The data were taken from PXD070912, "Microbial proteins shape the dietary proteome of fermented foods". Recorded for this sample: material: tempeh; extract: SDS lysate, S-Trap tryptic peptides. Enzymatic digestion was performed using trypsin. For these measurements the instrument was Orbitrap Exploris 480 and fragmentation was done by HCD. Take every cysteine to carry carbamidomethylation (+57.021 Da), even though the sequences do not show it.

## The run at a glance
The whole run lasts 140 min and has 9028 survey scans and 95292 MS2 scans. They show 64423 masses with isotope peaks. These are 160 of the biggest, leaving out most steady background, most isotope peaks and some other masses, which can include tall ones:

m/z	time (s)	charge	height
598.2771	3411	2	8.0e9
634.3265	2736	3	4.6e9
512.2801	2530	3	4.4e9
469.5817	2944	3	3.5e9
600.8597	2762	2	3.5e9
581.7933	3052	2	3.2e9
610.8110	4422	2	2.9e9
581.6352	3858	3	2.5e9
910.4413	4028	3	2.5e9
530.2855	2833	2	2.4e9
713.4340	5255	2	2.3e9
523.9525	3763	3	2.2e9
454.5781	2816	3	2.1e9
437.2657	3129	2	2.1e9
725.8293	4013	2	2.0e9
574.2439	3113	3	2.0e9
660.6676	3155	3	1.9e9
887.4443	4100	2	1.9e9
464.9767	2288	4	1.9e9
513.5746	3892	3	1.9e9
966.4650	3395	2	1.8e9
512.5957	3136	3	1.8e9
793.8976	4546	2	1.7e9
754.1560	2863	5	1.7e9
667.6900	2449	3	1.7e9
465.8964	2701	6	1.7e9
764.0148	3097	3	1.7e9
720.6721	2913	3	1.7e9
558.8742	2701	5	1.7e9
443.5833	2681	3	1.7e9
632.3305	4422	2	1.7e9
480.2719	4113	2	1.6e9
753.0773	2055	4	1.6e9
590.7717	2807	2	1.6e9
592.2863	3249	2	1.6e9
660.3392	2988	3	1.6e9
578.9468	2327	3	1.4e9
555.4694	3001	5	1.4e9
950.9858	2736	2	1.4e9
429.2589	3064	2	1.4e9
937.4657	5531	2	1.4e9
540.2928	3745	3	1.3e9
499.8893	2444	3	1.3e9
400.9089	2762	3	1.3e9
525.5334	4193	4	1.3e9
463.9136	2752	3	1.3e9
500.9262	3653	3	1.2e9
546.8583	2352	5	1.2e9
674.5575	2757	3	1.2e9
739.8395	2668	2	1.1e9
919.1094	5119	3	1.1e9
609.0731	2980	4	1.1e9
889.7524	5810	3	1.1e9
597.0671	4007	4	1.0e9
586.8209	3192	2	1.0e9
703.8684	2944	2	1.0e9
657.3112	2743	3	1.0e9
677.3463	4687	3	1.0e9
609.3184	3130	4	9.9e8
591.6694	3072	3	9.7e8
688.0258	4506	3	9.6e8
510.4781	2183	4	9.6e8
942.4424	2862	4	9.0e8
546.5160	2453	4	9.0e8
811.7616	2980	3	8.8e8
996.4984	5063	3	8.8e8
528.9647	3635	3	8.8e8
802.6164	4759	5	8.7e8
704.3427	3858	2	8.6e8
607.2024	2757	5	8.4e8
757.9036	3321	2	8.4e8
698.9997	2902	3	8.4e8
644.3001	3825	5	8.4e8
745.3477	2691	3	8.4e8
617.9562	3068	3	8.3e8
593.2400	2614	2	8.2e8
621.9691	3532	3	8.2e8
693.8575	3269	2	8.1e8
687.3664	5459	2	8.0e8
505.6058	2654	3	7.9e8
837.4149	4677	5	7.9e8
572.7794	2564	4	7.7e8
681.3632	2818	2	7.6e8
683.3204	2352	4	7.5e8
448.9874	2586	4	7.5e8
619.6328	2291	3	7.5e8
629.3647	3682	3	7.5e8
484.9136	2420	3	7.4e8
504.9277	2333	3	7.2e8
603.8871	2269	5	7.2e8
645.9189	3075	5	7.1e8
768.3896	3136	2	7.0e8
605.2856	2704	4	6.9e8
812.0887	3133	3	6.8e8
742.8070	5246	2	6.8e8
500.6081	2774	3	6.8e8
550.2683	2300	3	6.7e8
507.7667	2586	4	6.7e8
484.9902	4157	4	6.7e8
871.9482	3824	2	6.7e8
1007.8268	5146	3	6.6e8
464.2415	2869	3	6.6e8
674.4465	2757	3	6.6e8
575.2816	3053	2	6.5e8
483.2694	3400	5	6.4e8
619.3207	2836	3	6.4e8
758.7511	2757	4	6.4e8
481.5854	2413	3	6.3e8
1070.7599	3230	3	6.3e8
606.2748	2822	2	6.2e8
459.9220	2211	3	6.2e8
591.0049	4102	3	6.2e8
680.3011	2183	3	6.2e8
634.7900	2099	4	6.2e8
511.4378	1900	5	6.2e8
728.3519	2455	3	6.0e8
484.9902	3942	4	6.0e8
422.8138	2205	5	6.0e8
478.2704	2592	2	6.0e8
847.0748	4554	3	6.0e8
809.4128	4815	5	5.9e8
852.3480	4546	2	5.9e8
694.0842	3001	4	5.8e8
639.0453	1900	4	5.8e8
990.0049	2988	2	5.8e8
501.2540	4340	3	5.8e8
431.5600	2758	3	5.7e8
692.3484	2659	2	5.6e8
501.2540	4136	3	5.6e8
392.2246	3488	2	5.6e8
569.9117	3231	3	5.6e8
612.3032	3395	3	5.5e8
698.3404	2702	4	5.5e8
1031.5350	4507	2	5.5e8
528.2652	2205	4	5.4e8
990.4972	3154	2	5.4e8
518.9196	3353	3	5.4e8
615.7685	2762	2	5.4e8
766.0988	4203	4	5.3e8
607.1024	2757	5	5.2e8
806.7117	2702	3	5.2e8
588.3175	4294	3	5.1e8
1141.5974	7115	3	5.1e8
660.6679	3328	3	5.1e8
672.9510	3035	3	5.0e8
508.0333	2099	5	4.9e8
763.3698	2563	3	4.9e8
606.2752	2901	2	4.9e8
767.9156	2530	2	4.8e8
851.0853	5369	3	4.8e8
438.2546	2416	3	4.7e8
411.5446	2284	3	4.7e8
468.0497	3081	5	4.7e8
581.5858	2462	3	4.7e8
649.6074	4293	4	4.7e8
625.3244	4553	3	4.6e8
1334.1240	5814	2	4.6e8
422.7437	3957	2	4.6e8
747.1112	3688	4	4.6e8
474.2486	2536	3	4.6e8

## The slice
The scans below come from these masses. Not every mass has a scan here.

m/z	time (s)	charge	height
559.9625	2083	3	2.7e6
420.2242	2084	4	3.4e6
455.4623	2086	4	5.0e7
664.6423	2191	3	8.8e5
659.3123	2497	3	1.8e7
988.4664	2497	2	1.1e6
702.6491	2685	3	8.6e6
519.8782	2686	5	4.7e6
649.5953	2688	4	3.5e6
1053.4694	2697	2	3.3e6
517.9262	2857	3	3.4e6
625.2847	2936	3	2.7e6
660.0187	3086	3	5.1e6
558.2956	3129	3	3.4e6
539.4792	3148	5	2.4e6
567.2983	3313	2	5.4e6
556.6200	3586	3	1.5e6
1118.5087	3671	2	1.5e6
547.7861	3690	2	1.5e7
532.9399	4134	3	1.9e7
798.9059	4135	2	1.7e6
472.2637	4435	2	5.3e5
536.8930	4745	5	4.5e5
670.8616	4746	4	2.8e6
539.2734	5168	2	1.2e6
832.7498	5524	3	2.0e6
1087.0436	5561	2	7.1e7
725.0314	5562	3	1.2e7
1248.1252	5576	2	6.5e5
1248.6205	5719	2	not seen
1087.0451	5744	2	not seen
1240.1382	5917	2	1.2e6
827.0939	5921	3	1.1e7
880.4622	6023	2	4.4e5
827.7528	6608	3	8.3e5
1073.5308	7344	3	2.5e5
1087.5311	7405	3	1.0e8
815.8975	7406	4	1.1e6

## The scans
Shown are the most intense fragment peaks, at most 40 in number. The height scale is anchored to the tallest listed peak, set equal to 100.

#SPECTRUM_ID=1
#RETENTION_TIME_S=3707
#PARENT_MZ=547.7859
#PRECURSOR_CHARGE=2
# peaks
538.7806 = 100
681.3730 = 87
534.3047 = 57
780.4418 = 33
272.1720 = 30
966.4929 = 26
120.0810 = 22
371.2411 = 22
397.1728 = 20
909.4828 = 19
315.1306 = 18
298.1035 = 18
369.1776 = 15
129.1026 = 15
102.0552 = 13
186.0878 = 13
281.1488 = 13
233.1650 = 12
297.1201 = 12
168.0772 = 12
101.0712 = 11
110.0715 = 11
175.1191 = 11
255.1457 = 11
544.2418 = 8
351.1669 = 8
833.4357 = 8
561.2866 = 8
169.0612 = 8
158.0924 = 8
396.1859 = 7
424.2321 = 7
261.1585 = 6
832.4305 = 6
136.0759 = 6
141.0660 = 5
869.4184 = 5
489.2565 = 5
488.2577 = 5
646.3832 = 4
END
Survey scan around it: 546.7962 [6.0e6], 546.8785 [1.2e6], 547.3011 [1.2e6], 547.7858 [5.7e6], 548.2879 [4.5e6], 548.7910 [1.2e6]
Best match: QGEVFYVPR 99%
Peak labels: 101.07 -> a1; 102.06 -> imm E; 120.08 -> imm F; 136.08 -> imm Y; 158.09 -> a2; 168.08 -> b2-H2O; 169.06 -> b2-NH3; 175.12 -> y1; 186.09 -> b2; 255.15 -> y2-NH3; 272.17 -> y2; 297.12 -> b3-H2O; 298.10 -> b3-NH3; 315.13 -> b3; 371.24 -> y3; 396.19 -> b4-H2O; 397.17 -> b4-NH3; 534.30 -> y4; 538.78 -> prec-H2O++; 544.24 -> b5-NH3; 681.37 -> y5; 780.44 -> y6; 909.48 -> y7

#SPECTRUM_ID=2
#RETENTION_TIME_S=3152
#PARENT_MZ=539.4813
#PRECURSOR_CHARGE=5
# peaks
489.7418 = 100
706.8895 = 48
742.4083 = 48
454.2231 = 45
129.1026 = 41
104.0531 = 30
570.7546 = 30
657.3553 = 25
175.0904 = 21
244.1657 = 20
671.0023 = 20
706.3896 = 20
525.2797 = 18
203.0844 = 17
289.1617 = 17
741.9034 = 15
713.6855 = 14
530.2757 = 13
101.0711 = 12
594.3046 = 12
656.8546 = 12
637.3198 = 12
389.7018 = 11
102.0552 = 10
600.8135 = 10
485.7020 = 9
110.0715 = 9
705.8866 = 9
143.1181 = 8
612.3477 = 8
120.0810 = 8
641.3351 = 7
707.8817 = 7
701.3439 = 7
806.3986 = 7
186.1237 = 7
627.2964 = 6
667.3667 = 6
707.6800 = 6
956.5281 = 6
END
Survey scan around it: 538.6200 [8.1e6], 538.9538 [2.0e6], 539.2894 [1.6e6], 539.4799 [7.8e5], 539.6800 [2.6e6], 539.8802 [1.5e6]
Best match: VKGAAQGATEAVKQTLGLGEHDQDNR 90%
Peak labels: 101.07 -> imm Q; 102.06 -> imm E; 110.07 -> imm H; 289.16 -> y2; 485.70 -> y8++; 570.75 -> y10++; 594.30 -> y16+++; 612.35 -> b7; 627.30 -> y11++; 637.32 -> y17+++; 671.00 -> y18+++; 713.69 -> y20+++

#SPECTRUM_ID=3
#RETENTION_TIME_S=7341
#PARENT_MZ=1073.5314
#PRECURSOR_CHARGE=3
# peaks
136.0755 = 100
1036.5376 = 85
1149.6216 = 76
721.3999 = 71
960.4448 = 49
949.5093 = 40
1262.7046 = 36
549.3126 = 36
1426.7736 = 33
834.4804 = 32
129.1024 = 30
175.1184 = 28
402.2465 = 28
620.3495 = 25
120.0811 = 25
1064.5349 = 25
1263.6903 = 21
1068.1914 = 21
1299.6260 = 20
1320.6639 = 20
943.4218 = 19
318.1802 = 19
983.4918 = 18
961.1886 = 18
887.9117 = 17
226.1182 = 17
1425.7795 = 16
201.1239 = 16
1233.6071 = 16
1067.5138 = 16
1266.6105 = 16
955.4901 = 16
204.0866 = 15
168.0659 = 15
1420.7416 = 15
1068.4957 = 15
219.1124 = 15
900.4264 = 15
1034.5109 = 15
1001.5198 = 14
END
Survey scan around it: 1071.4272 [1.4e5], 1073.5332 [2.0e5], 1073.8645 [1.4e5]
Best match: DFVLDNEGNPLSNGGTYYILSDITAFGGIR 90%
Peak labels: 120.08 -> imm F; 136.08 -> imm Y; 175.12 -> y1; 201.12 -> internal LS; 219.11 -> internal AF; 402.25 -> y4; 549.31 -> y5; 620.35 -> y6; 721.40 -> y7; 834.48 -> y8; 949.51 -> y9; 1036.54 -> y10; 1067.51 -> prec-H2O+++; 1149.62 -> y11; 1262.70 -> y12; 1425.78 -> y13

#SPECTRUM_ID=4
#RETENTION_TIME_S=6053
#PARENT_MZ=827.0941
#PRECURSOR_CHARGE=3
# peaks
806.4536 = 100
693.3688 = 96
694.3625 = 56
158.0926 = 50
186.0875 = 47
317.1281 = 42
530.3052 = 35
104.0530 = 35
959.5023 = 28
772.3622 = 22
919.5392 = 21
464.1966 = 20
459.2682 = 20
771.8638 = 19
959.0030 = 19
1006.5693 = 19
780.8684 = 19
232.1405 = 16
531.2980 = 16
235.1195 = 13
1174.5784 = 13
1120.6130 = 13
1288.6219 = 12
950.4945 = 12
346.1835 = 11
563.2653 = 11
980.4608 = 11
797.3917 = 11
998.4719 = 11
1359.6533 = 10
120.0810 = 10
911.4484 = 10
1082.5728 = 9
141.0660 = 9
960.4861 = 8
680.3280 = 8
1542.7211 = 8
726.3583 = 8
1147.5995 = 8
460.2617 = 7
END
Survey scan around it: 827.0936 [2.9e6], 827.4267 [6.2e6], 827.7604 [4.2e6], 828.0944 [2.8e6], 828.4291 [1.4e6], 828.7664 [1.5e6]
Best match: NAMFVPHYTLNANSIIYALNGR 99%
Peak labels: 104.05 -> imm M; 120.08 -> imm F; 158.09 -> a2; 186.09 -> b2; 232.14 -> y2; 235.12 -> internal PH; 317.13 -> b3; 346.18 -> y3; 459.27 -> y4; 464.20 -> b4; 530.31 -> y5; 563.27 -> b5; 680.33 -> b12++; 693.37 -> y6; 726.36 -> internal PHYTLN; 771.86 -> b14-H2O++; 772.36 -> b14-NH3++; 780.87 -> b14++; 806.45 -> y7; 919.54 -> y8; 950.49 -> y17-NH3++; 959.00 -> y17++; 959.50 -> y17++ isotope; 1006.57 -> y9; 1120.61 -> y10; 1147.60 -> y20++; 1174.58 -> b10; 1288.62 -> b11; 1359.65 -> b12; 1542.72 -> b14-H2O

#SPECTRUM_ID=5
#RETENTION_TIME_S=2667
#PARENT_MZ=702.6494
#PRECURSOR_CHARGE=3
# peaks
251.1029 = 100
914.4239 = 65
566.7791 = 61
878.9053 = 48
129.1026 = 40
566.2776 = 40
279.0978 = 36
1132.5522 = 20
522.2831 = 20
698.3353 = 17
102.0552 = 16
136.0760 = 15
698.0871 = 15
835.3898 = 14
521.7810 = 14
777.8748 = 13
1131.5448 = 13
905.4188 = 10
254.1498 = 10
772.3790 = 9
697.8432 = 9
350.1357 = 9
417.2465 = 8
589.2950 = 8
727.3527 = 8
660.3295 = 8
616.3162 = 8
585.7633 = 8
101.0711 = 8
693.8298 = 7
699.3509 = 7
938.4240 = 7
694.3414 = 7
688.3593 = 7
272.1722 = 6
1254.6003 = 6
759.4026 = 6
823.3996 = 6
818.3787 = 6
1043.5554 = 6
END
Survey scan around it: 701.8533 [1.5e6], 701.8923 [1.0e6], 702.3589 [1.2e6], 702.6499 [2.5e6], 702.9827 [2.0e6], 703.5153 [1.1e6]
Best match: DYASDTAQTSKDYAGDAAQK 99%
Peak labels: 101.07 -> imm Q; 129.10 -> y1-H2O; 136.08 -> imm Y; 251.10 -> a2; 279.10 -> b2; 350.14 -> b3; 417.25 -> y4; 589.30 -> y6; 660.33 -> y7; 727.35 -> y14++; 777.87 -> y15++; 823.40 -> y8; 835.39 -> y16++; 878.91 -> y17++; 905.42 -> y18-H2O++; 914.42 -> y18++; 938.42 -> y9; 1254.60 -> y12

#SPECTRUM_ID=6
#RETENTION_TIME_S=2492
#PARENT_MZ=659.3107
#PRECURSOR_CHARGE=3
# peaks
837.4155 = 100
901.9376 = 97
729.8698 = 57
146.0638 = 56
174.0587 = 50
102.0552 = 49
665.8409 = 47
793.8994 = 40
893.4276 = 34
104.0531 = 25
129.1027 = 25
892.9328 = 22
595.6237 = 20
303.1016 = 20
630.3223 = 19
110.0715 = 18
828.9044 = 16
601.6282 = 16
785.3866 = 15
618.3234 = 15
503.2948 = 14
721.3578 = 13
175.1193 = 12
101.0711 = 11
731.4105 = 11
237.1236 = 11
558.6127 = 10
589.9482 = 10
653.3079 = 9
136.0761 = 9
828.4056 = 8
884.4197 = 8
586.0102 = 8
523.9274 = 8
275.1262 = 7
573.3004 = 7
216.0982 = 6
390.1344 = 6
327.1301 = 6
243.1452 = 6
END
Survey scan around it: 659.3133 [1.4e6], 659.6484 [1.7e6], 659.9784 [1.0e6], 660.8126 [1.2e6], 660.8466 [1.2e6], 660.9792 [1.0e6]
Best match: [Acetyl]-MESQQANREELDEKAR 99%
Peak labels: 101.07 -> imm Q; 102.06 -> imm E; 104.05 -> imm M; 146.06 -> a1; 174.06 -> b1; 175.12 -> y1; 216.10 -> internal SQ; 243.15 -> y4-H2O++; 303.10 -> b2; 390.13 -> b3; 503.29 -> y4; 558.61 -> y14+++; 573.30 -> y9++; 601.63 -> y15+++; 618.32 -> y5; 630.32 -> y10++; 653.31 -> prec-H2O+++; 665.84 -> y11++; 721.36 -> y12-NH3++; 729.87 -> y12++; 731.41 -> y6; 785.39 -> y13-NH3++; 793.90 -> y13++; 828.41 -> y14-H2O++; 828.90 -> y14-NH3++; 837.42 -> y14++; 892.93 -> y15-H2O++; 893.43 -> y15-NH3++; 901.94 -> y15++

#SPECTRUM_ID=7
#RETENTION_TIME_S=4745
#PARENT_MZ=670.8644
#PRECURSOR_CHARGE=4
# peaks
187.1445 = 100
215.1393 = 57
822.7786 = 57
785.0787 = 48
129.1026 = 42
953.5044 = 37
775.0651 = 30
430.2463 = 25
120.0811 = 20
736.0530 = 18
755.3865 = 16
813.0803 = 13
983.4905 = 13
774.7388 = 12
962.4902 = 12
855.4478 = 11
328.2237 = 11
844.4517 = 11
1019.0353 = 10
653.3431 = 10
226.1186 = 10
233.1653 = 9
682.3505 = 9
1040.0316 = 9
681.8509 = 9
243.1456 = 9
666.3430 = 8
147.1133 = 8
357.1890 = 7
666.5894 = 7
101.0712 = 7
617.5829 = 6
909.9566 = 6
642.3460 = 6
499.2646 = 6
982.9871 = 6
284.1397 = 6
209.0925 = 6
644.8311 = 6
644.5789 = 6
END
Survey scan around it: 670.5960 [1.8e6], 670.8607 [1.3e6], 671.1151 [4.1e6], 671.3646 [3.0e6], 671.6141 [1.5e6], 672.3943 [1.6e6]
Best match: TLLFGDKPVTVFGHRNPEEIPWK 90%
Peak labels: 120.08 -> imm F; 129.10 -> y1-H2O; 147.11 -> y1; 187.14 -> a2; 215.14 -> b2; 284.14 -> internal PW; 328.22 -> b3; 430.25 -> y3; 644.83 -> y10-NH3++; 653.34 -> y10++; 681.85 -> y11++; 682.35 -> y11++ isotope; 736.05 -> y19+++; 755.39 -> y12++; 785.08 -> y20+++; 822.78 -> y21+++; 855.45 -> y14++; 953.50 -> y16++

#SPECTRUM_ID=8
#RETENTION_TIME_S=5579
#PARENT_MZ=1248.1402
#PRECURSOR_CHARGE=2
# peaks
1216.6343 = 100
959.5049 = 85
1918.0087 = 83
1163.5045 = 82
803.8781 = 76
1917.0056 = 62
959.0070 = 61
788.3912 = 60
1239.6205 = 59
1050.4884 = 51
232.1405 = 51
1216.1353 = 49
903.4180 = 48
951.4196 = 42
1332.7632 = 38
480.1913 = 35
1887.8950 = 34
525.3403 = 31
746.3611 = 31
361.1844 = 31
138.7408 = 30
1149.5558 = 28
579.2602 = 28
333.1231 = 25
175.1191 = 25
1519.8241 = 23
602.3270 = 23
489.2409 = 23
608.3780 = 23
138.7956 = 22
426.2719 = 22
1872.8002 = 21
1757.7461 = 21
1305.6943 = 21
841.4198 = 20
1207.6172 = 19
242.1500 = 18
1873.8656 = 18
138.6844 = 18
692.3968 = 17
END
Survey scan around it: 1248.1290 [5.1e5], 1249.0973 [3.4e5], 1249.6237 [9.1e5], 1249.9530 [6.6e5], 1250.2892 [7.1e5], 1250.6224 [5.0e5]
Compared with scan 4, the neutral mass is about 16.01 Da heavier. Shared peaks include that scan's y2 and y17++. Moved by the same mass: scan 4's b4 to 480.19, b5 to 579.26.
Best match: NAM[Oxidation]FVPHYTLNANSIIYALNGR 90%
Peak labels: 175.12 -> y1; 232.14 -> y2; 333.12 -> b3; 480.19 -> b4; 579.26 -> b5; 959.01 -> y17++; 959.50 -> y17++ isotope; 1216.14 -> prec-CH4SO++; 1216.63 -> prec-CH4SO++ isotope; 1239.62 -> prec-NH3++; 1305.69 -> y12; 1519.82 -> y14; 1917.01 -> y17; 1918.01 -> y17 isotope

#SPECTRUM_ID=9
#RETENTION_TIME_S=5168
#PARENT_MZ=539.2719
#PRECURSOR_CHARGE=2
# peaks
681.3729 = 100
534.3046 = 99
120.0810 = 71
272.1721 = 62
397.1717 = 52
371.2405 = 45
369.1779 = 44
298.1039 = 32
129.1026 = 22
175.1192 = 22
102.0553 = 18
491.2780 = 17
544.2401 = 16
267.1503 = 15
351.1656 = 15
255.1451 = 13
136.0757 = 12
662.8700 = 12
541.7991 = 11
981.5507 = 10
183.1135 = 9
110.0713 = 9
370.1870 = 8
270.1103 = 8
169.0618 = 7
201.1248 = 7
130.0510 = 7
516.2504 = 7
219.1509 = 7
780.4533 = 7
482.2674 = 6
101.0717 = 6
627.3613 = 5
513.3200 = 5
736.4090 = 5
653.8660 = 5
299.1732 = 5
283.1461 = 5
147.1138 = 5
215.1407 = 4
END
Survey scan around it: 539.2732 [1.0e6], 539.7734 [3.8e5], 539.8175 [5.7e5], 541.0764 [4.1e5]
Compared with scan 1, this peptide measures about 17.03 Da lighter. Recurring here: scan 1's y1, y2, y3, y4 and y5. Shifted by that mass: scan 1's b2 to 169.06, b3 to 298.10.
Best match: [Gln->pyro-Glu]-QGEVFYVPR 99%
Peak labels: 101.07 -> imm Q; 102.06 -> imm E; 120.08 -> imm F; 136.08 -> imm Y; 169.06 -> b2; 175.12 -> y1; 255.15 -> y2-NH3; 270.11 -> a3; 272.17 -> y2; 298.10 -> b3; 369.18 -> a4; 371.24 -> y3; 397.17 -> b4; 534.30 -> y4; 544.24 -> b5; 681.37 -> y5

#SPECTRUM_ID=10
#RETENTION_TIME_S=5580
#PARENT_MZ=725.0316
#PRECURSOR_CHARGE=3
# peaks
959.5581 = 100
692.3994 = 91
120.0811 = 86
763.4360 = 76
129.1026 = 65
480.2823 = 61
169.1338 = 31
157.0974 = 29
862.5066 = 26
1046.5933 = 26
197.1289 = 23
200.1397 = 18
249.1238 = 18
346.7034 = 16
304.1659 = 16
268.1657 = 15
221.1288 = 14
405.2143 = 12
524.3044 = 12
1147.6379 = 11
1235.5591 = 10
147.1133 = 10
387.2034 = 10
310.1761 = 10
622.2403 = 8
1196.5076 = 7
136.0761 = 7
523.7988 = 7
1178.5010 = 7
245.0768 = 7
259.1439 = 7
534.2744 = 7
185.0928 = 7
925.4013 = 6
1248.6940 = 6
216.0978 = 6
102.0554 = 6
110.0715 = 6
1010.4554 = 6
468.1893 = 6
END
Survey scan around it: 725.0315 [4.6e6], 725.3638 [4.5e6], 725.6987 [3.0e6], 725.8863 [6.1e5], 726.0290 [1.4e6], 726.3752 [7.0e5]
Best match: GVFTFEDETTSPVAPATLYK 99%
Peak labels: 102.06 -> imm E; 120.08 -> imm F; 129.10 -> a2; 136.08 -> imm Y; 147.11 -> y1; 157.10 -> b2; 169.13 -> internal PV-CO; 185.09 -> internal SP; 197.13 -> internal PV; 221.13 -> internal FT-CO; 245.08 -> internal ED; 249.12 -> internal FT; 268.17 -> internal PVA; 304.17 -> b3; 310.18 -> y2; 346.70 -> y6++; 387.20 -> b4-H2O; 405.21 -> b4; 480.28 -> y9++; 523.80 -> y10++; 524.30 -> y4; 534.27 -> b5-H2O; 692.40 -> y6; 763.44 -> y7; 862.51 -> y8; 925.40 -> b8; 959.56 -> y9; 1046.59 -> y10; 1147.64 -> y11; 1196.51 -> b11-H2O; 1248.69 -> y12

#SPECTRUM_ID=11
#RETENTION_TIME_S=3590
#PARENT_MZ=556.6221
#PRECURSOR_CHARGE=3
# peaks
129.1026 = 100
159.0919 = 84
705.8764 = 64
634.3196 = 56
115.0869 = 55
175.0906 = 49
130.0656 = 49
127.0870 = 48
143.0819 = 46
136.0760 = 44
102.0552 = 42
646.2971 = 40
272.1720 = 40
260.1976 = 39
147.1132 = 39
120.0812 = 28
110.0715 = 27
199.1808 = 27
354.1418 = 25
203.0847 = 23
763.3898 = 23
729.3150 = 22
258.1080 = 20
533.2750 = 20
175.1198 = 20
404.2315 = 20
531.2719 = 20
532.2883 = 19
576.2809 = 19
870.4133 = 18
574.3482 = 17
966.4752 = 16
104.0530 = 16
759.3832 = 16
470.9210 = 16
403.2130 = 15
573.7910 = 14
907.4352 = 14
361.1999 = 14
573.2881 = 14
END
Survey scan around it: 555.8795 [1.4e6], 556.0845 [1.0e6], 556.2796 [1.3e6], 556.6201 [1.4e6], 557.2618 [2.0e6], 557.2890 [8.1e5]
Best match: AADPFAKKDWYDIK 90%
Peak labels: 115.09 -> a2; 120.08 -> imm F; 129.10 -> y1-H2O; 136.08 -> imm Y; 143.08 -> b2; 147.11 -> y1; 159.09 -> imm W; 258.11 -> b3; 260.20 -> y2; 470.92 -> y11+++; 705.88 -> y11++; 763.39 -> y12++
Probable second peptide in the scan: AMETGKDGKEAAESWTEWAK, charge 4, m/z 557.01; its peaks: 203.08 -> b2; 404.23 -> y3; 533.28 -> y4; 634.32 -> y5; 907.44 -> y7

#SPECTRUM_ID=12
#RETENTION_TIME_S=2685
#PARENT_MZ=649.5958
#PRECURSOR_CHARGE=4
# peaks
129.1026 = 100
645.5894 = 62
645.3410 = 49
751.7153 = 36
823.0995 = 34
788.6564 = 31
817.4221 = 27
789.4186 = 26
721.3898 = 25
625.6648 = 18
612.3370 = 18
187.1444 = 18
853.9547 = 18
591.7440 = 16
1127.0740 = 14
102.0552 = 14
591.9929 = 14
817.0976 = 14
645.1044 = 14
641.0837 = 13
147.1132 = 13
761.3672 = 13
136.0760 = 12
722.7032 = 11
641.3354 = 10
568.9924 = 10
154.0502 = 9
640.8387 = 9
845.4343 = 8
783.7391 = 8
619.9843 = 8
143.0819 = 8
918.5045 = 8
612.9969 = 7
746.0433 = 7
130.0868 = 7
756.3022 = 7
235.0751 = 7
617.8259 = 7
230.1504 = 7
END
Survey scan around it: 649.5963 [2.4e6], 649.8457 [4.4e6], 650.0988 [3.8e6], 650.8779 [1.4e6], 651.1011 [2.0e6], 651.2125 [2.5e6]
Best match: KTISSEDKPFNLRSRDPIYSNK 90%
Peak labels: 102.06 -> imm E; 129.10 -> y1-H2O; 130.09 -> y1-NH3; 136.08 -> imm Y; 147.11 -> y1; 230.15 -> b2; 612.34 -> y15+++; 625.66 -> b16+++; 645.34 -> prec-NH3++++; 645.59 -> prec-NH3++++ isotope; 721.39 -> y6; 722.70 -> y18+++; 751.72 -> y19+++; 761.37 -> b7; 789.42 -> y20+++; 817.10 -> b21+++; 823.10 -> y21+++; 845.43 -> y14-NH3++; 853.95 -> y14++; 1127.07 -> y19++

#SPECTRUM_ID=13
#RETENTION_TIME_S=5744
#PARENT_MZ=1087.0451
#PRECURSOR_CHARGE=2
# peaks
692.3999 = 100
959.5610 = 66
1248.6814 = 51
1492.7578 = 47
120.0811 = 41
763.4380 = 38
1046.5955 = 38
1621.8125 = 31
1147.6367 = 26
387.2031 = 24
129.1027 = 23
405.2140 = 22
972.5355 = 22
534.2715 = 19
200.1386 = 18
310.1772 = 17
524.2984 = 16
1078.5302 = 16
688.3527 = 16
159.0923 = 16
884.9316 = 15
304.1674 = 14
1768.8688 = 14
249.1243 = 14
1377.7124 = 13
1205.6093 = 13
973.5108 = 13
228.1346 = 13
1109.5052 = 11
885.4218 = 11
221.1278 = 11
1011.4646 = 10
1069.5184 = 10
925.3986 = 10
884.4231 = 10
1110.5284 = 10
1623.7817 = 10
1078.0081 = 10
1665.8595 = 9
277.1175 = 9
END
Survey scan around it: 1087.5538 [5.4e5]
The same neutral mass as scan 10, at another charge, but 3 min later. The peaks in common include scan 10's b8, y2, y6, y7, y9, y10, y11 and y12.
Best match: GVFTFEDETTSPVAPATLYK 99%
Peak labels: 120.08 -> imm F; 129.10 -> a2; 221.13 -> internal FT-CO; 249.12 -> internal FT; 277.12 -> internal FE; 304.17 -> b3; 310.18 -> y2; 387.20 -> b4-H2O; 405.21 -> b4; 534.27 -> b5-H2O; 692.40 -> y6; 763.44 -> y7; 884.93 -> y16++; 925.40 -> b8; 959.56 -> y9; 1046.60 -> y10; 1078.53 -> prec-NH3++; 1147.64 -> y11; 1248.68 -> y12; 1377.71 -> y13; 1492.76 -> y14; 1621.81 -> y15; 1768.87 -> y16

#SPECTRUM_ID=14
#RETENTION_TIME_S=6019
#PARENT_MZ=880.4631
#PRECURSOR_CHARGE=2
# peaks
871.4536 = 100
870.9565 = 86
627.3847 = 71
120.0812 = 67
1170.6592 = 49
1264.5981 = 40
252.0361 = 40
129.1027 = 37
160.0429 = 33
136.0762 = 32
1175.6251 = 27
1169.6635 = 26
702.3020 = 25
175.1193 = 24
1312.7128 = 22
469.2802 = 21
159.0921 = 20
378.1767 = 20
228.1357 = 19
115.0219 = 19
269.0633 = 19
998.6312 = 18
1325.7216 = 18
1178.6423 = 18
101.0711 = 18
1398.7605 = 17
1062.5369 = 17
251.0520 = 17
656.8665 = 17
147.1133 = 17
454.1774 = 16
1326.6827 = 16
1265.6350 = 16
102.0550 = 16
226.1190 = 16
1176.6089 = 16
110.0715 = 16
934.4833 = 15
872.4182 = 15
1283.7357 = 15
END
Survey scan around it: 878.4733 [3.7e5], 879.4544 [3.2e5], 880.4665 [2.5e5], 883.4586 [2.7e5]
Best match: QTMDLGDSGLIPLEIR isolated at M+2 35%; alternatively QPNMILQGDAIVTSSGK isolated at M+1 25%; alternatively another sequence or form 40%
The fragments do not clearly separate these candidates.
Peak labels for the first candidate: 101.07 -> a1; 102.06 -> imm E; 175.12 -> y1; 627.38 -> y5; 870.96 -> prec-NH3++; 871.45 -> prec-NH3++ isotope; 1169.66 -> y11; 1170.66 -> y11 isotope

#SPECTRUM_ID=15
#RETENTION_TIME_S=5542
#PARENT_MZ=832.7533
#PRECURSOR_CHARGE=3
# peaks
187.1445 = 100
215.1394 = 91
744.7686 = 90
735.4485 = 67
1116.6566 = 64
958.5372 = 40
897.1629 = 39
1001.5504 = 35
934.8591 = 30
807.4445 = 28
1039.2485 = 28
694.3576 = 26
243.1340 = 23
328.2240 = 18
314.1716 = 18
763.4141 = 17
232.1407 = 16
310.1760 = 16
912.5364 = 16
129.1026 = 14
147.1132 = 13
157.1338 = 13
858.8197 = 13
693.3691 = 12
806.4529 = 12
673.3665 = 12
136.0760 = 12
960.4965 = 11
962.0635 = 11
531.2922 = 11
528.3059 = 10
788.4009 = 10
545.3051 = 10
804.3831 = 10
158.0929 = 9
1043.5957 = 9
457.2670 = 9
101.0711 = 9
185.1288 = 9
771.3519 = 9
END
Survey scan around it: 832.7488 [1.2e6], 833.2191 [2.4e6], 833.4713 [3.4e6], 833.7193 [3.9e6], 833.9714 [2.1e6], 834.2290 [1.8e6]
Best match: NAM[Oxidation]FVPHYTLNANSIIYALN[Deamidated]GR 30%; alternatively another sequence or form 70%
Peak labels: 136.08 -> imm Y; 158.09 -> a2; 232.14 -> y2; 531.29 -> y5; 694.36 -> y6; 807.44 -> y7

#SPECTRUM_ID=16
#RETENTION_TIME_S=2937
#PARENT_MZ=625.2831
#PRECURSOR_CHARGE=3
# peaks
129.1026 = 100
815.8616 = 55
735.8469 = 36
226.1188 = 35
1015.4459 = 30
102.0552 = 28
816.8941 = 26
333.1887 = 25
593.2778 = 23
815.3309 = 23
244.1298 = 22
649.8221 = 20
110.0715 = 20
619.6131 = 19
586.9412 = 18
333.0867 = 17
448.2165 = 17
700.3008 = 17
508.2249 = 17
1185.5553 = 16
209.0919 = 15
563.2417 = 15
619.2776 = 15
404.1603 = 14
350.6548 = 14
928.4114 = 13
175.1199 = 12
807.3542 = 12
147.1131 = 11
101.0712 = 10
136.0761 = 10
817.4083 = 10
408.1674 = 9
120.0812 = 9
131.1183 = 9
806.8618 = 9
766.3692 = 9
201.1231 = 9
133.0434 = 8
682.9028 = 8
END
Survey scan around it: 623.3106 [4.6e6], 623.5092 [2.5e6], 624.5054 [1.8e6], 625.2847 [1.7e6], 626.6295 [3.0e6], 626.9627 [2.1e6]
Best match: DKCGDIGISIDHDDGTR 99%
Peak labels: 110.07 -> imm H; 133.04 -> imm C(cam); 175.12 -> y1; 201.12 -> internal IS; 226.12 -> b2-H2O; 244.13 -> b2; 333.09 -> internal CGD; 333.19 -> y3; 350.65 -> y6++; 404.16 -> b3; 408.17 -> y7++; 448.22 -> y4; 508.22 -> y9++; 563.24 -> y5; 586.94 -> y16+++; 593.28 -> y11++; 619.28 -> prec-H2O+++; 619.61 -> prec-NH3+++; 649.82 -> y12++; 700.30 -> y6; 735.85 -> y14++; 806.86 -> y15-H2O++; 807.35 -> y15-NH3++; 815.33 -> y7; 815.86 -> y15++; 928.41 -> y8; 1015.45 -> y9; 1185.56 -> y11

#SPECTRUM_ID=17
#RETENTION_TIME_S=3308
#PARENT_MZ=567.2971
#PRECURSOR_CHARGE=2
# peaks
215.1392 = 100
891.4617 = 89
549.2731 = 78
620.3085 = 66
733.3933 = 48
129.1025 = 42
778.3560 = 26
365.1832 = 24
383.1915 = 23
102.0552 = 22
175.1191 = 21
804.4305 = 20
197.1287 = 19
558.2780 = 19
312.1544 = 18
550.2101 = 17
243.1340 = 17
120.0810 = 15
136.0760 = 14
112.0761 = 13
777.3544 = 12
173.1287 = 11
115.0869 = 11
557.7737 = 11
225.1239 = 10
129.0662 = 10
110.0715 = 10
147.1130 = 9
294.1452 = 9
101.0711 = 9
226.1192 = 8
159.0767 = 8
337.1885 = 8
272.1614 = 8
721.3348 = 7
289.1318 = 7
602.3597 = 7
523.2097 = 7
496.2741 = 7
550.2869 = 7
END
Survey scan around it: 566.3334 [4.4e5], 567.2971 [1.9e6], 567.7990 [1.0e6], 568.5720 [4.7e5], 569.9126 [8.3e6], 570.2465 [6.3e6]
Best match: EISALAPSSMK 99%
Peak labels: 102.06 -> a1; 129.10 -> y1-H2O; 147.11 -> y1; 159.08 -> internal SA; 215.14 -> a2; 225.12 -> b2-H2O; 243.13 -> b2; 272.16 -> internal ISA; 312.15 -> b3-H2O; 365.18 -> y3; 383.19 -> b4-H2O; 496.27 -> b5-H2O; 549.27 -> y5; 620.31 -> y6; 733.39 -> y7; 804.43 -> y8; 891.46 -> y9

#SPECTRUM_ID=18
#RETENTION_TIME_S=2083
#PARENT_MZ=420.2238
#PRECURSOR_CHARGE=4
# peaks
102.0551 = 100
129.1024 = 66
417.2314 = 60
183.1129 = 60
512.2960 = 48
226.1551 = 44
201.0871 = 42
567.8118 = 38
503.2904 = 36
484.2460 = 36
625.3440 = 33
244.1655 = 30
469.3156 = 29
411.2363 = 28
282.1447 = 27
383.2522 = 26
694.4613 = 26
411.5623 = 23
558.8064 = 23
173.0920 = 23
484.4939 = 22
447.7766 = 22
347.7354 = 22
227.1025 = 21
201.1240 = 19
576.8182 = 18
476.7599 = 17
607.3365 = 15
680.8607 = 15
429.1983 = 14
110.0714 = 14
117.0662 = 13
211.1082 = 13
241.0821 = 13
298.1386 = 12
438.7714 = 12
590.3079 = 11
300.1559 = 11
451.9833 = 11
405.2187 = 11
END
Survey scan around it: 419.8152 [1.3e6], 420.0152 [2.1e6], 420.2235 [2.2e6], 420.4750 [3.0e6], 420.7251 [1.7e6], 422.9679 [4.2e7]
Best match: EVAEPEEEAPKPKPK 99%
Peak labels: 102.06 -> a1; 129.10 -> y1-H2O; 173.09 -> internal AE-CO; 201.09 -> internal AE; 201.12 -> a2; 211.11 -> b2-H2O; 226.16 -> y2-H2O; 227.10 -> internal EP; 244.17 -> y2; 282.14 -> b3-H2O; 298.14 -> internal AEP; 300.16 -> b3; 347.74 -> y6++; 383.25 -> y7++; 417.23 -> y11+++; 429.20 -> b4; 438.77 -> y8-H2O++; 447.78 -> y8++; 469.32 -> y4; 503.29 -> y9-H2O++; 512.30 -> y9++; 567.81 -> y10-H2O++; 576.82 -> y10++; 625.34 -> y11++; 680.86 -> y12-H2O++; 694.46 -> y6

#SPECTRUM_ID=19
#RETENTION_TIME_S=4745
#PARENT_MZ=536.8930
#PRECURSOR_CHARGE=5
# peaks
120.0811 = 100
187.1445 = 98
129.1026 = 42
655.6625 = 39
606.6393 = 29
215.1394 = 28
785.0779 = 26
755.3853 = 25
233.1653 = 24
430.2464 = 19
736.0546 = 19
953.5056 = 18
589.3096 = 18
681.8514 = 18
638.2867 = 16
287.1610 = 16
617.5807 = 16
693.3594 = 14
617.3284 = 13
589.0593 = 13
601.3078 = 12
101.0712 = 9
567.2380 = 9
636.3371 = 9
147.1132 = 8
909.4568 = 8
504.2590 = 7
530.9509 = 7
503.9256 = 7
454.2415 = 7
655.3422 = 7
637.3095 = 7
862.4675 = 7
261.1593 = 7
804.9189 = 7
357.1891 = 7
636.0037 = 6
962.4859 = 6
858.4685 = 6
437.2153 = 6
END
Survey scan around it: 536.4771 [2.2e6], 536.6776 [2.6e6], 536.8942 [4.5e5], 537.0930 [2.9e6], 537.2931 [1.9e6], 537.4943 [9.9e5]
The same neutral mass as scan 7, in a different charge state and at about the same time. The peaks in common include that scan's b2, y1, y3, y11++, y12++, y16++, y19+++ and y20+++.
Best match: TLLFGDKPVTVFGHRNPEEIPWK 90%
Peak labels: 120.08 -> imm F; 129.10 -> y1-H2O; 147.11 -> y1; 187.14 -> a2; 215.14 -> b2; 233.17 -> internal LF-CO; 261.16 -> internal LF; 430.25 -> y3; 503.93 -> y12+++; 504.26 -> y12+++ isotope; 636.00 -> y16+++; 636.34 -> y16+++ isotope; 655.34 -> y5-NH3; 681.85 -> y11++; 736.05 -> y19+++; 755.39 -> y12++; 785.08 -> y20+++; 804.92 -> y13++; 953.51 -> y16++
Probable second peptide in the scan: NKNPFLFGSNRFETLFKNQYGR, charge 5, m/z 536.28; its peaks: 357.19 -> b3; 454.24 -> b4; 601.31 -> b5; 637.31 -> y5

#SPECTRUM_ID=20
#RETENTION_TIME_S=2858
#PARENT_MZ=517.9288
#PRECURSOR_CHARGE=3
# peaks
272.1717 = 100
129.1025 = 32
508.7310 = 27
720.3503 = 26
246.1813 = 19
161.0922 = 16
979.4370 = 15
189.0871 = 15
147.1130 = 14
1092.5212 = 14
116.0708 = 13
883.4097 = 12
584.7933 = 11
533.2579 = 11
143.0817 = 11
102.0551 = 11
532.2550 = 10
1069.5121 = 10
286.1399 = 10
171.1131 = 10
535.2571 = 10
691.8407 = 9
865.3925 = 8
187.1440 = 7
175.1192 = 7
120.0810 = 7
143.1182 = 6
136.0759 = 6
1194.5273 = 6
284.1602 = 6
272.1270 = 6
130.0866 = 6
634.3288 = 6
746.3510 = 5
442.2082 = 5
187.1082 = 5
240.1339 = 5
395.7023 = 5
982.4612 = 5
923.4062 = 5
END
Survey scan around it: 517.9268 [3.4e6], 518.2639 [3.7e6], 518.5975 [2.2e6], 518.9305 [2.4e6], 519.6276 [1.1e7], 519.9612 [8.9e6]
Best match: STLNYEEISKDPR 90%
Peak labels: 102.06 -> imm E; 136.08 -> imm Y; 161.09 -> a2; 175.12 -> y1; 189.09 -> b2; 272.17 -> y2; 284.16 -> b3-H2O

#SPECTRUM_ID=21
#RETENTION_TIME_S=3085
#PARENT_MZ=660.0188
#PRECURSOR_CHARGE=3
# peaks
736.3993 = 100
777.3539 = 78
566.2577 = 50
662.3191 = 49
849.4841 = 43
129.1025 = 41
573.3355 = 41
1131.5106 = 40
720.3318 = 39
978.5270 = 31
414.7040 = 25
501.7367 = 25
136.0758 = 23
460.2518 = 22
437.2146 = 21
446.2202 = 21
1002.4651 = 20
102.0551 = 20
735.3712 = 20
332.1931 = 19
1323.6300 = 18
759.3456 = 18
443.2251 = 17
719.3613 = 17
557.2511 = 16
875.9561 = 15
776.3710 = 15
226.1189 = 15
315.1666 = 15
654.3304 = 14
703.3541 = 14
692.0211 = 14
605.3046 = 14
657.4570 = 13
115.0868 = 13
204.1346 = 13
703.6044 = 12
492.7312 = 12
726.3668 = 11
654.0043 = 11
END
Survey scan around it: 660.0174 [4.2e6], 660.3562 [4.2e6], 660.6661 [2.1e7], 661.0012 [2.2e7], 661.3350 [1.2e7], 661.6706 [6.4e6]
Best match: GGLSVIKPPTDEQQQRPQ 60%; alternatively another sequence or form 40%
Peak labels: 102.06 -> imm E; 226.12 -> y2-H2O; 315.17 -> b4; 662.32 -> y11++; 726.37 -> y12++; 875.96 -> y15++; 1323.63 -> y11

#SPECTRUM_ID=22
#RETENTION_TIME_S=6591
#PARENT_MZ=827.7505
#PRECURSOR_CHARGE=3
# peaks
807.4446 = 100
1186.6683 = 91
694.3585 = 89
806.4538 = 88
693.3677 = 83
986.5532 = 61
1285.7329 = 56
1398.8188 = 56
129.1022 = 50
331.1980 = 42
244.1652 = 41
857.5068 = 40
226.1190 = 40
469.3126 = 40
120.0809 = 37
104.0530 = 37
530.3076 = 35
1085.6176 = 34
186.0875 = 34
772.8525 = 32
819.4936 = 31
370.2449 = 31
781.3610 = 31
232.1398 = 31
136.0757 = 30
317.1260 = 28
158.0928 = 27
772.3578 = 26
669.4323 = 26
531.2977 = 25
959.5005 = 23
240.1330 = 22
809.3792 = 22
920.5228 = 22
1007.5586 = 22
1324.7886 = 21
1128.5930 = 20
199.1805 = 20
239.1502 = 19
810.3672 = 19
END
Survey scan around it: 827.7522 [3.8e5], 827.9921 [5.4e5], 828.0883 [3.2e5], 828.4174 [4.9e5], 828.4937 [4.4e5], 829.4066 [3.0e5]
Best match: NAMFVPHYTLN[Deamidated]ANSIIYALN[Deamidated]GR 35%; alternatively NAMFVPHYTLNANSIIYALN[Deamidated]GR isolated at M+1 25%; alternatively NAMFVPHYTLNAN[Deamidated]SIIYALN[Deamidated]GR 10%; alternatively another sequence or form 30%
Peak labels for the first candidate: 104.05 -> imm M; 120.08 -> imm F; 136.08 -> imm Y; 158.09 -> a2; 186.09 -> b2; 232.14 -> y2; 317.13 -> b3; 531.30 -> y5; 694.36 -> y6; 772.36 -> b14-H2O++; 772.85 -> b14-NH3++; 781.36 -> b14++; 807.44 -> y7; 920.52 -> y8; 1007.56 -> y9

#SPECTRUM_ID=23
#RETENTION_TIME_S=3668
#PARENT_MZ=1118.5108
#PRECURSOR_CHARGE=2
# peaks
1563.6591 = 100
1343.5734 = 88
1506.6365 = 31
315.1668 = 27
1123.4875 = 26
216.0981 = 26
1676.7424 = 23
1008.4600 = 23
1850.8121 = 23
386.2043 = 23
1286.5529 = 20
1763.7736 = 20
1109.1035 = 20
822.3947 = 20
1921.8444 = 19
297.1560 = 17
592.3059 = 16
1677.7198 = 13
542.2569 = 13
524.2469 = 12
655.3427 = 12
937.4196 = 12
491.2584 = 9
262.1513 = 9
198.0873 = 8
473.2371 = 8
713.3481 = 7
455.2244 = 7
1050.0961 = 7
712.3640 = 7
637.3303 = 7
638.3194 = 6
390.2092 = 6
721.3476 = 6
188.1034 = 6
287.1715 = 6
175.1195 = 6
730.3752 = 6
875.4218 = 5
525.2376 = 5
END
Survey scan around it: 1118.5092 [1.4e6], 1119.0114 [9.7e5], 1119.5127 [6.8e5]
Best match: NTVASSLGYGYDADTETTQSR 99%
Peak labels: 175.12 -> y1; 188.10 -> a2; 198.09 -> b2-H2O; 216.10 -> b2; 262.15 -> y2; 287.17 -> a3; 297.16 -> b3-H2O; 315.17 -> b3; 386.20 -> b4; 390.21 -> y3; 455.22 -> b5-H2O; 473.24 -> b5; 491.26 -> y4; 542.26 -> b6-H2O; 592.31 -> y5; 655.34 -> b7-H2O; 712.36 -> b8-H2O; 713.35 -> b8-NH3; 721.35 -> y6; 730.38 -> b8; 822.39 -> y7; 875.42 -> b9-H2O; 937.42 -> y8; 1008.46 -> y9; 1123.49 -> y10; 1286.55 -> y11; 1343.57 -> y12; 1506.64 -> y13; 1563.66 -> y14; 1676.74 -> y15; 1763.77 -> y16; 1850.81 -> y17; 1921.84 -> y18

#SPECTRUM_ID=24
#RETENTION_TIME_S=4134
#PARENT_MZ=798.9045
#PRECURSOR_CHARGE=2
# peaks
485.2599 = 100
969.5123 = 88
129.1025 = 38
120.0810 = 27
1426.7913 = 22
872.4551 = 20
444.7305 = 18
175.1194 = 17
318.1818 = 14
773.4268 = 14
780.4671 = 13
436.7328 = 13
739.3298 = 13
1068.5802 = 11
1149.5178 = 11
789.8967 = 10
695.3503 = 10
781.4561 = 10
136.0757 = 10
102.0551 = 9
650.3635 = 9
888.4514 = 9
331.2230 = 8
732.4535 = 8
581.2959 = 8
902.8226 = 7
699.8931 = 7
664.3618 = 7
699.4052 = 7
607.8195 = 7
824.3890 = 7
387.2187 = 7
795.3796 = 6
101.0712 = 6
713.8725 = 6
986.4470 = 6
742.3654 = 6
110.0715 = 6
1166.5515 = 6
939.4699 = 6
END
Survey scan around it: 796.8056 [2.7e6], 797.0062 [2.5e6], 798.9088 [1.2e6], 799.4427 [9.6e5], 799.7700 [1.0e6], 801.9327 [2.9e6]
Best match: LGFIYDDELAERR 99%
Peak labels: 102.06 -> imm E; 120.08 -> imm F; 136.08 -> imm Y; 175.12 -> y1; 318.18 -> b3; 331.22 -> y2; 387.22 -> y6++; 444.73 -> y7++; 742.37 -> y12++; 773.43 -> y6; 789.90 -> prec-H2O++; 824.39 -> b7; 888.45 -> y7; 986.45 -> y8-NH3; 1149.52 -> y9-NH3; 1166.55 -> y9

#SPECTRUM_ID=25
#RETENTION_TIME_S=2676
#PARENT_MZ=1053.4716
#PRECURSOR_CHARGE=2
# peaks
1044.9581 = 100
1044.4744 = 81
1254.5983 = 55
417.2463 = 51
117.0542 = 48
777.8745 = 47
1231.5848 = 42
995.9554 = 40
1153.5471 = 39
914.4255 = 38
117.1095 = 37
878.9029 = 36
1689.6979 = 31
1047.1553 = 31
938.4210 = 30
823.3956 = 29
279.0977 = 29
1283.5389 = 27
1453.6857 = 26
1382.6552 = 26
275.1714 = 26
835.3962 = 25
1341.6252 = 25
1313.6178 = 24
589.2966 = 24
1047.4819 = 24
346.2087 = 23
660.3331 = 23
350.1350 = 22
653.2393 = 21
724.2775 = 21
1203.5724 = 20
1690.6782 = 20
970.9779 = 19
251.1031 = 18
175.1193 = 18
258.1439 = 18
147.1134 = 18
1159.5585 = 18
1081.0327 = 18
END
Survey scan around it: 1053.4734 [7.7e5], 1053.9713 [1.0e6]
Same neutral mass as scan 5, at another charge and at about the same time. Recurring here: scan 5's y6, y7, y8, y9, y12, y15++, y17++ and y18++.
Best match: DYASDTAQTSKDYAGDAAQK 99%
Peak labels: 147.11 -> y1; 251.10 -> a2; 258.14 -> y2-NH3; 275.17 -> y2; 279.10 -> b2; 346.21 -> y3; 350.14 -> b3; 417.25 -> y4; 589.30 -> y6; 653.24 -> b6; 660.33 -> y7; 724.28 -> b7; 777.87 -> y15++; 823.40 -> y8; 878.90 -> y17++; 914.43 -> y18++; 938.42 -> y9; 995.96 -> y19++; 1044.96 -> prec-NH3++; 1153.55 -> y11; 1254.60 -> y12; 1283.54 -> b12; 1382.66 -> y13; 1453.69 -> y14; 1689.70 -> b16

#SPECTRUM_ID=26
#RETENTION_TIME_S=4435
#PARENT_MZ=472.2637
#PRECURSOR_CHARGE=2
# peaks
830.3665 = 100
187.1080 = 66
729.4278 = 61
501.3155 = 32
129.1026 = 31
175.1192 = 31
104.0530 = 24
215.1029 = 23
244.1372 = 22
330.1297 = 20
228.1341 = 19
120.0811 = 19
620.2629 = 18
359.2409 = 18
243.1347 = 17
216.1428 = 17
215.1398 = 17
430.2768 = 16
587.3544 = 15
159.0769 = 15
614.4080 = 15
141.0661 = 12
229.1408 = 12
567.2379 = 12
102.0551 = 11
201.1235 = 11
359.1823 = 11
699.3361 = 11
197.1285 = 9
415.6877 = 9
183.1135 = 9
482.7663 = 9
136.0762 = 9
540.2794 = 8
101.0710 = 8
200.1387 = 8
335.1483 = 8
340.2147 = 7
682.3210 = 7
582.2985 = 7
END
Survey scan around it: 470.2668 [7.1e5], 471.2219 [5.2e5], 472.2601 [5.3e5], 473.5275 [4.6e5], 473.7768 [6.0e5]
Best match: DVDLAALAR 99%
Peak labels: 175.12 -> y1; 187.11 -> a2; 215.10 -> b2; 330.13 -> b3; 359.24 -> y3; 430.28 -> y4; 501.32 -> y5; 729.43 -> y7

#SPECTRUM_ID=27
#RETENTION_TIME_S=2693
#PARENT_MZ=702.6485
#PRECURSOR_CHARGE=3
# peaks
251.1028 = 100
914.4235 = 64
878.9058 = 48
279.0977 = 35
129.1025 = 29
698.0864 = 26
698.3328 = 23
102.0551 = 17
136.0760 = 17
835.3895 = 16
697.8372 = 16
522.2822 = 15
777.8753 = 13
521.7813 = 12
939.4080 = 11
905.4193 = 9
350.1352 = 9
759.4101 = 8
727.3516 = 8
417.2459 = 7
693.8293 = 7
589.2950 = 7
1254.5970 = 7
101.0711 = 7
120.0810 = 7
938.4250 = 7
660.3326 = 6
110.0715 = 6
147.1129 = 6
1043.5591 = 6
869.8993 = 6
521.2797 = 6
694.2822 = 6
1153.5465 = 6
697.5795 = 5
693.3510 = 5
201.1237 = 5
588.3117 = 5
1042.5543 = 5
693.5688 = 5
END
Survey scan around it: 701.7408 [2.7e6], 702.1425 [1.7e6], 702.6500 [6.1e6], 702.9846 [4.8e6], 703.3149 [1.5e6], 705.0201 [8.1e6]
Same precursor as scan 5 and at about the same time. Recurring here: that scan's y7, y9, y12, y14++, y15++, y16++, y17++ and y18++.
Best match: DYASDTAQTSKDYAGDAAQK 99%
Peak labels: 101.07 -> imm Q; 129.10 -> y1-H2O; 136.08 -> imm Y; 147.11 -> y1; 251.10 -> a2; 279.10 -> b2; 350.14 -> b3; 417.25 -> y4; 589.30 -> y6; 660.33 -> y7; 727.35 -> y14++; 777.88 -> y15++; 835.39 -> y16++; 869.90 -> y17-H2O++; 878.91 -> y17++; 905.42 -> y18-H2O++; 914.42 -> y18++; 938.43 -> y9; 1153.55 -> y11; 1254.60 -> y12

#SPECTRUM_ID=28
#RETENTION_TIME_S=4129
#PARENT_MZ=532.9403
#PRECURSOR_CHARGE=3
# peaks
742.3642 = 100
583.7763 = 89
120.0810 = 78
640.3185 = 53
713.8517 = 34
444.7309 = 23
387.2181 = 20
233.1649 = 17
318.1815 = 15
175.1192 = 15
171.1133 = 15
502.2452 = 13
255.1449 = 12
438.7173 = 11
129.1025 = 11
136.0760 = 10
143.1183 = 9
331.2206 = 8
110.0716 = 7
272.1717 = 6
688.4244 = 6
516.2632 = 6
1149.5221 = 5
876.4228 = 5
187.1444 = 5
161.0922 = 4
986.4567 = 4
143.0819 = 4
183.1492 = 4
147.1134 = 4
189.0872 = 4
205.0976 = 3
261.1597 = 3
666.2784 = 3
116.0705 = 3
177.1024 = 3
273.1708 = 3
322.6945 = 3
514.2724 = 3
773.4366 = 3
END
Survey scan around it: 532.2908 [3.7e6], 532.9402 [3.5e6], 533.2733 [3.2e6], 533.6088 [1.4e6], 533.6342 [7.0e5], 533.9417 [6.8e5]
Same neutral mass as scan 24, in a different charge state and at about the same time. Shared peaks include scan 24's b3, y1, y2, y6++, y7++ and y12++.
Best match: LGFIYDDELAERR 99%
Peak labels: 120.08 -> imm F; 136.08 -> imm Y; 143.12 -> a2; 171.11 -> b2; 175.12 -> y1; 177.10 -> internal GF-CO; 205.10 -> internal GF; 233.16 -> internal FI-CO; 261.16 -> internal FI; 318.18 -> b3; 322.69 -> y5++; 331.22 -> y2; 387.22 -> y6++; 444.73 -> y7++; 502.25 -> y8++; 514.27 -> y4-NH3; 583.78 -> y9++; 640.32 -> y10++; 713.85 -> y11++; 742.36 -> y12++; 986.46 -> y8-NH3; 1149.52 -> y9-NH3

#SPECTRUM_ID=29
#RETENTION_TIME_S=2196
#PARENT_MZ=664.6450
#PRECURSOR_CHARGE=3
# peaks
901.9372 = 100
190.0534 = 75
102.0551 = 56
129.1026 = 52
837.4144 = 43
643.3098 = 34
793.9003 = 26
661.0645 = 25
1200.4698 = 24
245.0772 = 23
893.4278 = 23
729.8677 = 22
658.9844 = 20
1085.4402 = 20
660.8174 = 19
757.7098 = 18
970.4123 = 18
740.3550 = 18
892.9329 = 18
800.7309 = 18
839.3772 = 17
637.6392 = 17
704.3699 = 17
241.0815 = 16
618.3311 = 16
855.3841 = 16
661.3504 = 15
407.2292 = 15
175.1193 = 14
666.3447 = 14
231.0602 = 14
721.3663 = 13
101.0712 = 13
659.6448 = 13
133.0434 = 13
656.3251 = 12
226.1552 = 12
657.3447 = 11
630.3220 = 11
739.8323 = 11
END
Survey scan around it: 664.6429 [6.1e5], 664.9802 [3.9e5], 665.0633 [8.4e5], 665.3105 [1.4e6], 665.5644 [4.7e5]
Compared with scan 6, this peptide measures about 16.00 Da heavier. The peaks in common include scan 6's y1, y10++, y12++, y13++, y14++ and y15++.
Best match: [Acetyl]-M[Oxidation]ESQQANREELDEKAR 90%
Peak labels: 101.07 -> imm Q; 102.06 -> imm E; 175.12 -> y1; 190.05 -> b1; 630.32 -> y10++; 643.31 -> prec-CH4SO+++; 729.87 -> y12++; 793.90 -> y13++; 837.41 -> y14++; 892.93 -> y15-H2O++; 893.43 -> y15-NH3++; 901.94 -> y15++

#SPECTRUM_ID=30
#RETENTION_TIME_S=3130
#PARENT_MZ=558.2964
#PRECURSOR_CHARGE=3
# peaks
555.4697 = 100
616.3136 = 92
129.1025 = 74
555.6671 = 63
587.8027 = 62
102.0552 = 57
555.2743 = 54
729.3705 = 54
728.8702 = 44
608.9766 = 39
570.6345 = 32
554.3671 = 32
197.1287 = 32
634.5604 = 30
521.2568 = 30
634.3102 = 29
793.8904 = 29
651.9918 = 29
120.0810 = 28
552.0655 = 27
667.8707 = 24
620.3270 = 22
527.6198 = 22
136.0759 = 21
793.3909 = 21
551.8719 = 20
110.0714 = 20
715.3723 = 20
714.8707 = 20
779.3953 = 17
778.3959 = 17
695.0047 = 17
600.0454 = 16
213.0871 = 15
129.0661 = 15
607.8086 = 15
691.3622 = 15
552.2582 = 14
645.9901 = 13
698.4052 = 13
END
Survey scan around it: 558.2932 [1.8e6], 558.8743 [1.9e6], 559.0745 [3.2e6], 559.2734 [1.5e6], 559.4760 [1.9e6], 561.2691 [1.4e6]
Best match: KQLALPDESAVTGESK 90%
Peak labels: 102.06 -> imm E; 120.08 -> b2-H2O++; 129.10 -> y1-H2O; 521.26 -> y5; 554.37 -> b5; 620.33 -> y6; 691.36 -> y7; 778.40 -> y8

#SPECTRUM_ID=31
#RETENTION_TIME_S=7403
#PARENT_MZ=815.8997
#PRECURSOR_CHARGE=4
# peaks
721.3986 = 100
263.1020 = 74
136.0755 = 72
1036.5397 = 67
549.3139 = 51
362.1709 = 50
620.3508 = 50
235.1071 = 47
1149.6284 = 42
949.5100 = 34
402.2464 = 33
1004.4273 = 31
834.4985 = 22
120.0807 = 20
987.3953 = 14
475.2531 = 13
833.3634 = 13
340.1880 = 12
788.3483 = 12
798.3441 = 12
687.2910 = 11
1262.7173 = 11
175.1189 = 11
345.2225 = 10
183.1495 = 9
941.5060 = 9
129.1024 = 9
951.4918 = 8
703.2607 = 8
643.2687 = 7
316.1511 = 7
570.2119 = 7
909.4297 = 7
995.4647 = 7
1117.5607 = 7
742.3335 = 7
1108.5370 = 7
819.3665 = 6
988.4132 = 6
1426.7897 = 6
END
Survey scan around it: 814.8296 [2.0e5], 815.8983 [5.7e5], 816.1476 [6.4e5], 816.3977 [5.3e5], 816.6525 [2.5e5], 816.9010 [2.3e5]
Relative to scan 3, this peptide measures about 42.00 Da heavier. Shared peaks include that scan's y4, y5, y6, y7, y9, y10, y11 and y12.
Best match: [Acetyl]-DFVLDNEGNPLSNGGTYYILSDITAFGGIR 90%
Peak labels: 120.08 -> imm F; 136.08 -> imm Y; 175.12 -> y1; 316.15 -> internal LSD; 345.22 -> y3; 402.25 -> y4; 475.25 -> y9++; 549.31 -> y5; 620.35 -> y6; 721.40 -> y7; 949.51 -> y9; 1036.54 -> y10; 1149.63 -> y11; 1262.72 -> y12

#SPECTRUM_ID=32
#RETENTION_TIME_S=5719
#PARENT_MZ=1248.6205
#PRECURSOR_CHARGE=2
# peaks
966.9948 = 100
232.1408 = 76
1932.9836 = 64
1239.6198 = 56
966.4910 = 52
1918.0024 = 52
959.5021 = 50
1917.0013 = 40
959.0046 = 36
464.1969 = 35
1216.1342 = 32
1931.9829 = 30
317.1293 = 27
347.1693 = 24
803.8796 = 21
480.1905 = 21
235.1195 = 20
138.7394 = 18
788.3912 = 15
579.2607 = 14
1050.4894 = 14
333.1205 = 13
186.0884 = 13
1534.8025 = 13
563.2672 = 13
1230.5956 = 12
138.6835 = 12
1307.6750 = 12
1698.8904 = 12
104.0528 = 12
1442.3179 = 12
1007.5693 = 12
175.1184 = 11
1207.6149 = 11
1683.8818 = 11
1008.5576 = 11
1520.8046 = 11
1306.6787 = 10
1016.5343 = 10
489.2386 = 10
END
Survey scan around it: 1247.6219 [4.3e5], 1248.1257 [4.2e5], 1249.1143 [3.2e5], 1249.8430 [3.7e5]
Compared with scan 8, this peptide measures about 0.96 Da heavier. The peaks in common include that scan's b3, b4, b5, y1 and y2. Shifted by that mass, divided by the ion's charge: scan 8's y12 to 1306.68, y14 to 1520.80, y17 to 1918.00, y17++ to 959.50.
Best match: NAM[Oxidation]FVPHYTLNANSIIYALN[Deamidated]GR 99%
Peak labels: 104.05 -> imm M; 175.12 -> y1; 186.09 -> b2; 232.14 -> y2; 333.12 -> b3; 347.17 -> y3; 480.19 -> b4; 579.26 -> b5; 959.50 -> y17++; 1007.57 -> y9; 1239.62 -> prec-H2O++; 1306.68 -> y12; 1307.68 -> y12 isotope; 1520.80 -> y14; 1683.88 -> y15; 1918.00 -> y17

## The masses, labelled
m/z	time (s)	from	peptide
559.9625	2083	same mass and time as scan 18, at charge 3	EVAEPEEEAPKPKPK
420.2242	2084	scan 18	EVAEPEEEAPKPKPK
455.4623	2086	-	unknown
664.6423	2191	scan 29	[Acetyl]-M[Oxidation]ESQQANREELDEKAR
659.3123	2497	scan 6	[Acetyl]-MESQQANREELDEKAR
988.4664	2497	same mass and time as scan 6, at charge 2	[Acetyl]-MESQQANREELDEKAR
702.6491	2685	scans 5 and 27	DYASDTAQTSKDYAGDAAQK
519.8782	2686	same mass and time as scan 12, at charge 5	KTISSEDKPFNLRSRDPIYSNK
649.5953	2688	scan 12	KTISSEDKPFNLRSRDPIYSNK
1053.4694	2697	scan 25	DYASDTAQTSKDYAGDAAQK
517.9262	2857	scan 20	STLNYEEISKDPR
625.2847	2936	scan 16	DKCGDIGISIDHDDGTR
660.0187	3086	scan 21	GGLSVIKPPTDEQQQRPQ (uncertain)
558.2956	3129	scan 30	KQLALPDESAVTGESK
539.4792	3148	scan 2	VKGAAQGATEAVKQTLGLGEHDQDNR
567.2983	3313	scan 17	EISALAPSSMK
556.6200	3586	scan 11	AADPFAKKDWYDIK
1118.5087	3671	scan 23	NTVASSLGYGYDADTETTQSR
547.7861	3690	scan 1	QGEVFYVPR
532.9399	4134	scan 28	LGFIYDDELAERR
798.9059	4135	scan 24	LGFIYDDELAERR
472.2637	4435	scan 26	DVDLAALAR
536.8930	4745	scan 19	TLLFGDKPVTVFGHRNPEEIPWK
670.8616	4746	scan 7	TLLFGDKPVTVFGHRNPEEIPWK
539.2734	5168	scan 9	[Gln->pyro-Glu]-QGEVFYVPR
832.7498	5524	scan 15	NAM[Oxidation]FVPHYTLNANSIIYALN[Deamidated]GR (only a guess)
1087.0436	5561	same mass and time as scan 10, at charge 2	GVFTFEDETTSPVAPATLYK
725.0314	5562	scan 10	GVFTFEDETTSPVAPATLYK
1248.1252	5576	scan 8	NAM[Oxidation]FVPHYTLNANSIIYALNGR
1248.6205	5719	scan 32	NAM[Oxidation]FVPHYTLNANSIIYALN[Deamidated]GR
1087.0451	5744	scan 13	GVFTFEDETTSPVAPATLYK
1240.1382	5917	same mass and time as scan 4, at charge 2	NAMFVPHYTLNANSIIYALNGR
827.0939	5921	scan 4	NAMFVPHYTLNANSIIYALNGR
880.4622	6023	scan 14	QTMDLGDSGLIPLEIR isolated at M+2 (only a guess)
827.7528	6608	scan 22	NAMFVPHYTLN[Deamidated]ANSIIYALN[Deamidated]GR (only a guess)
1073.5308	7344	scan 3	DFVLDNEGNPLSNGGTYYILSDITAFGGIR
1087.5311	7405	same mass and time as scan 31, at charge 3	[Acetyl]-DFVLDNEGNPLSNGGTYYILSDITAFGGIR
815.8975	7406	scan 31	[Acetyl]-DFVLDNEGNPLSNGGTYYILSDITAFGGIR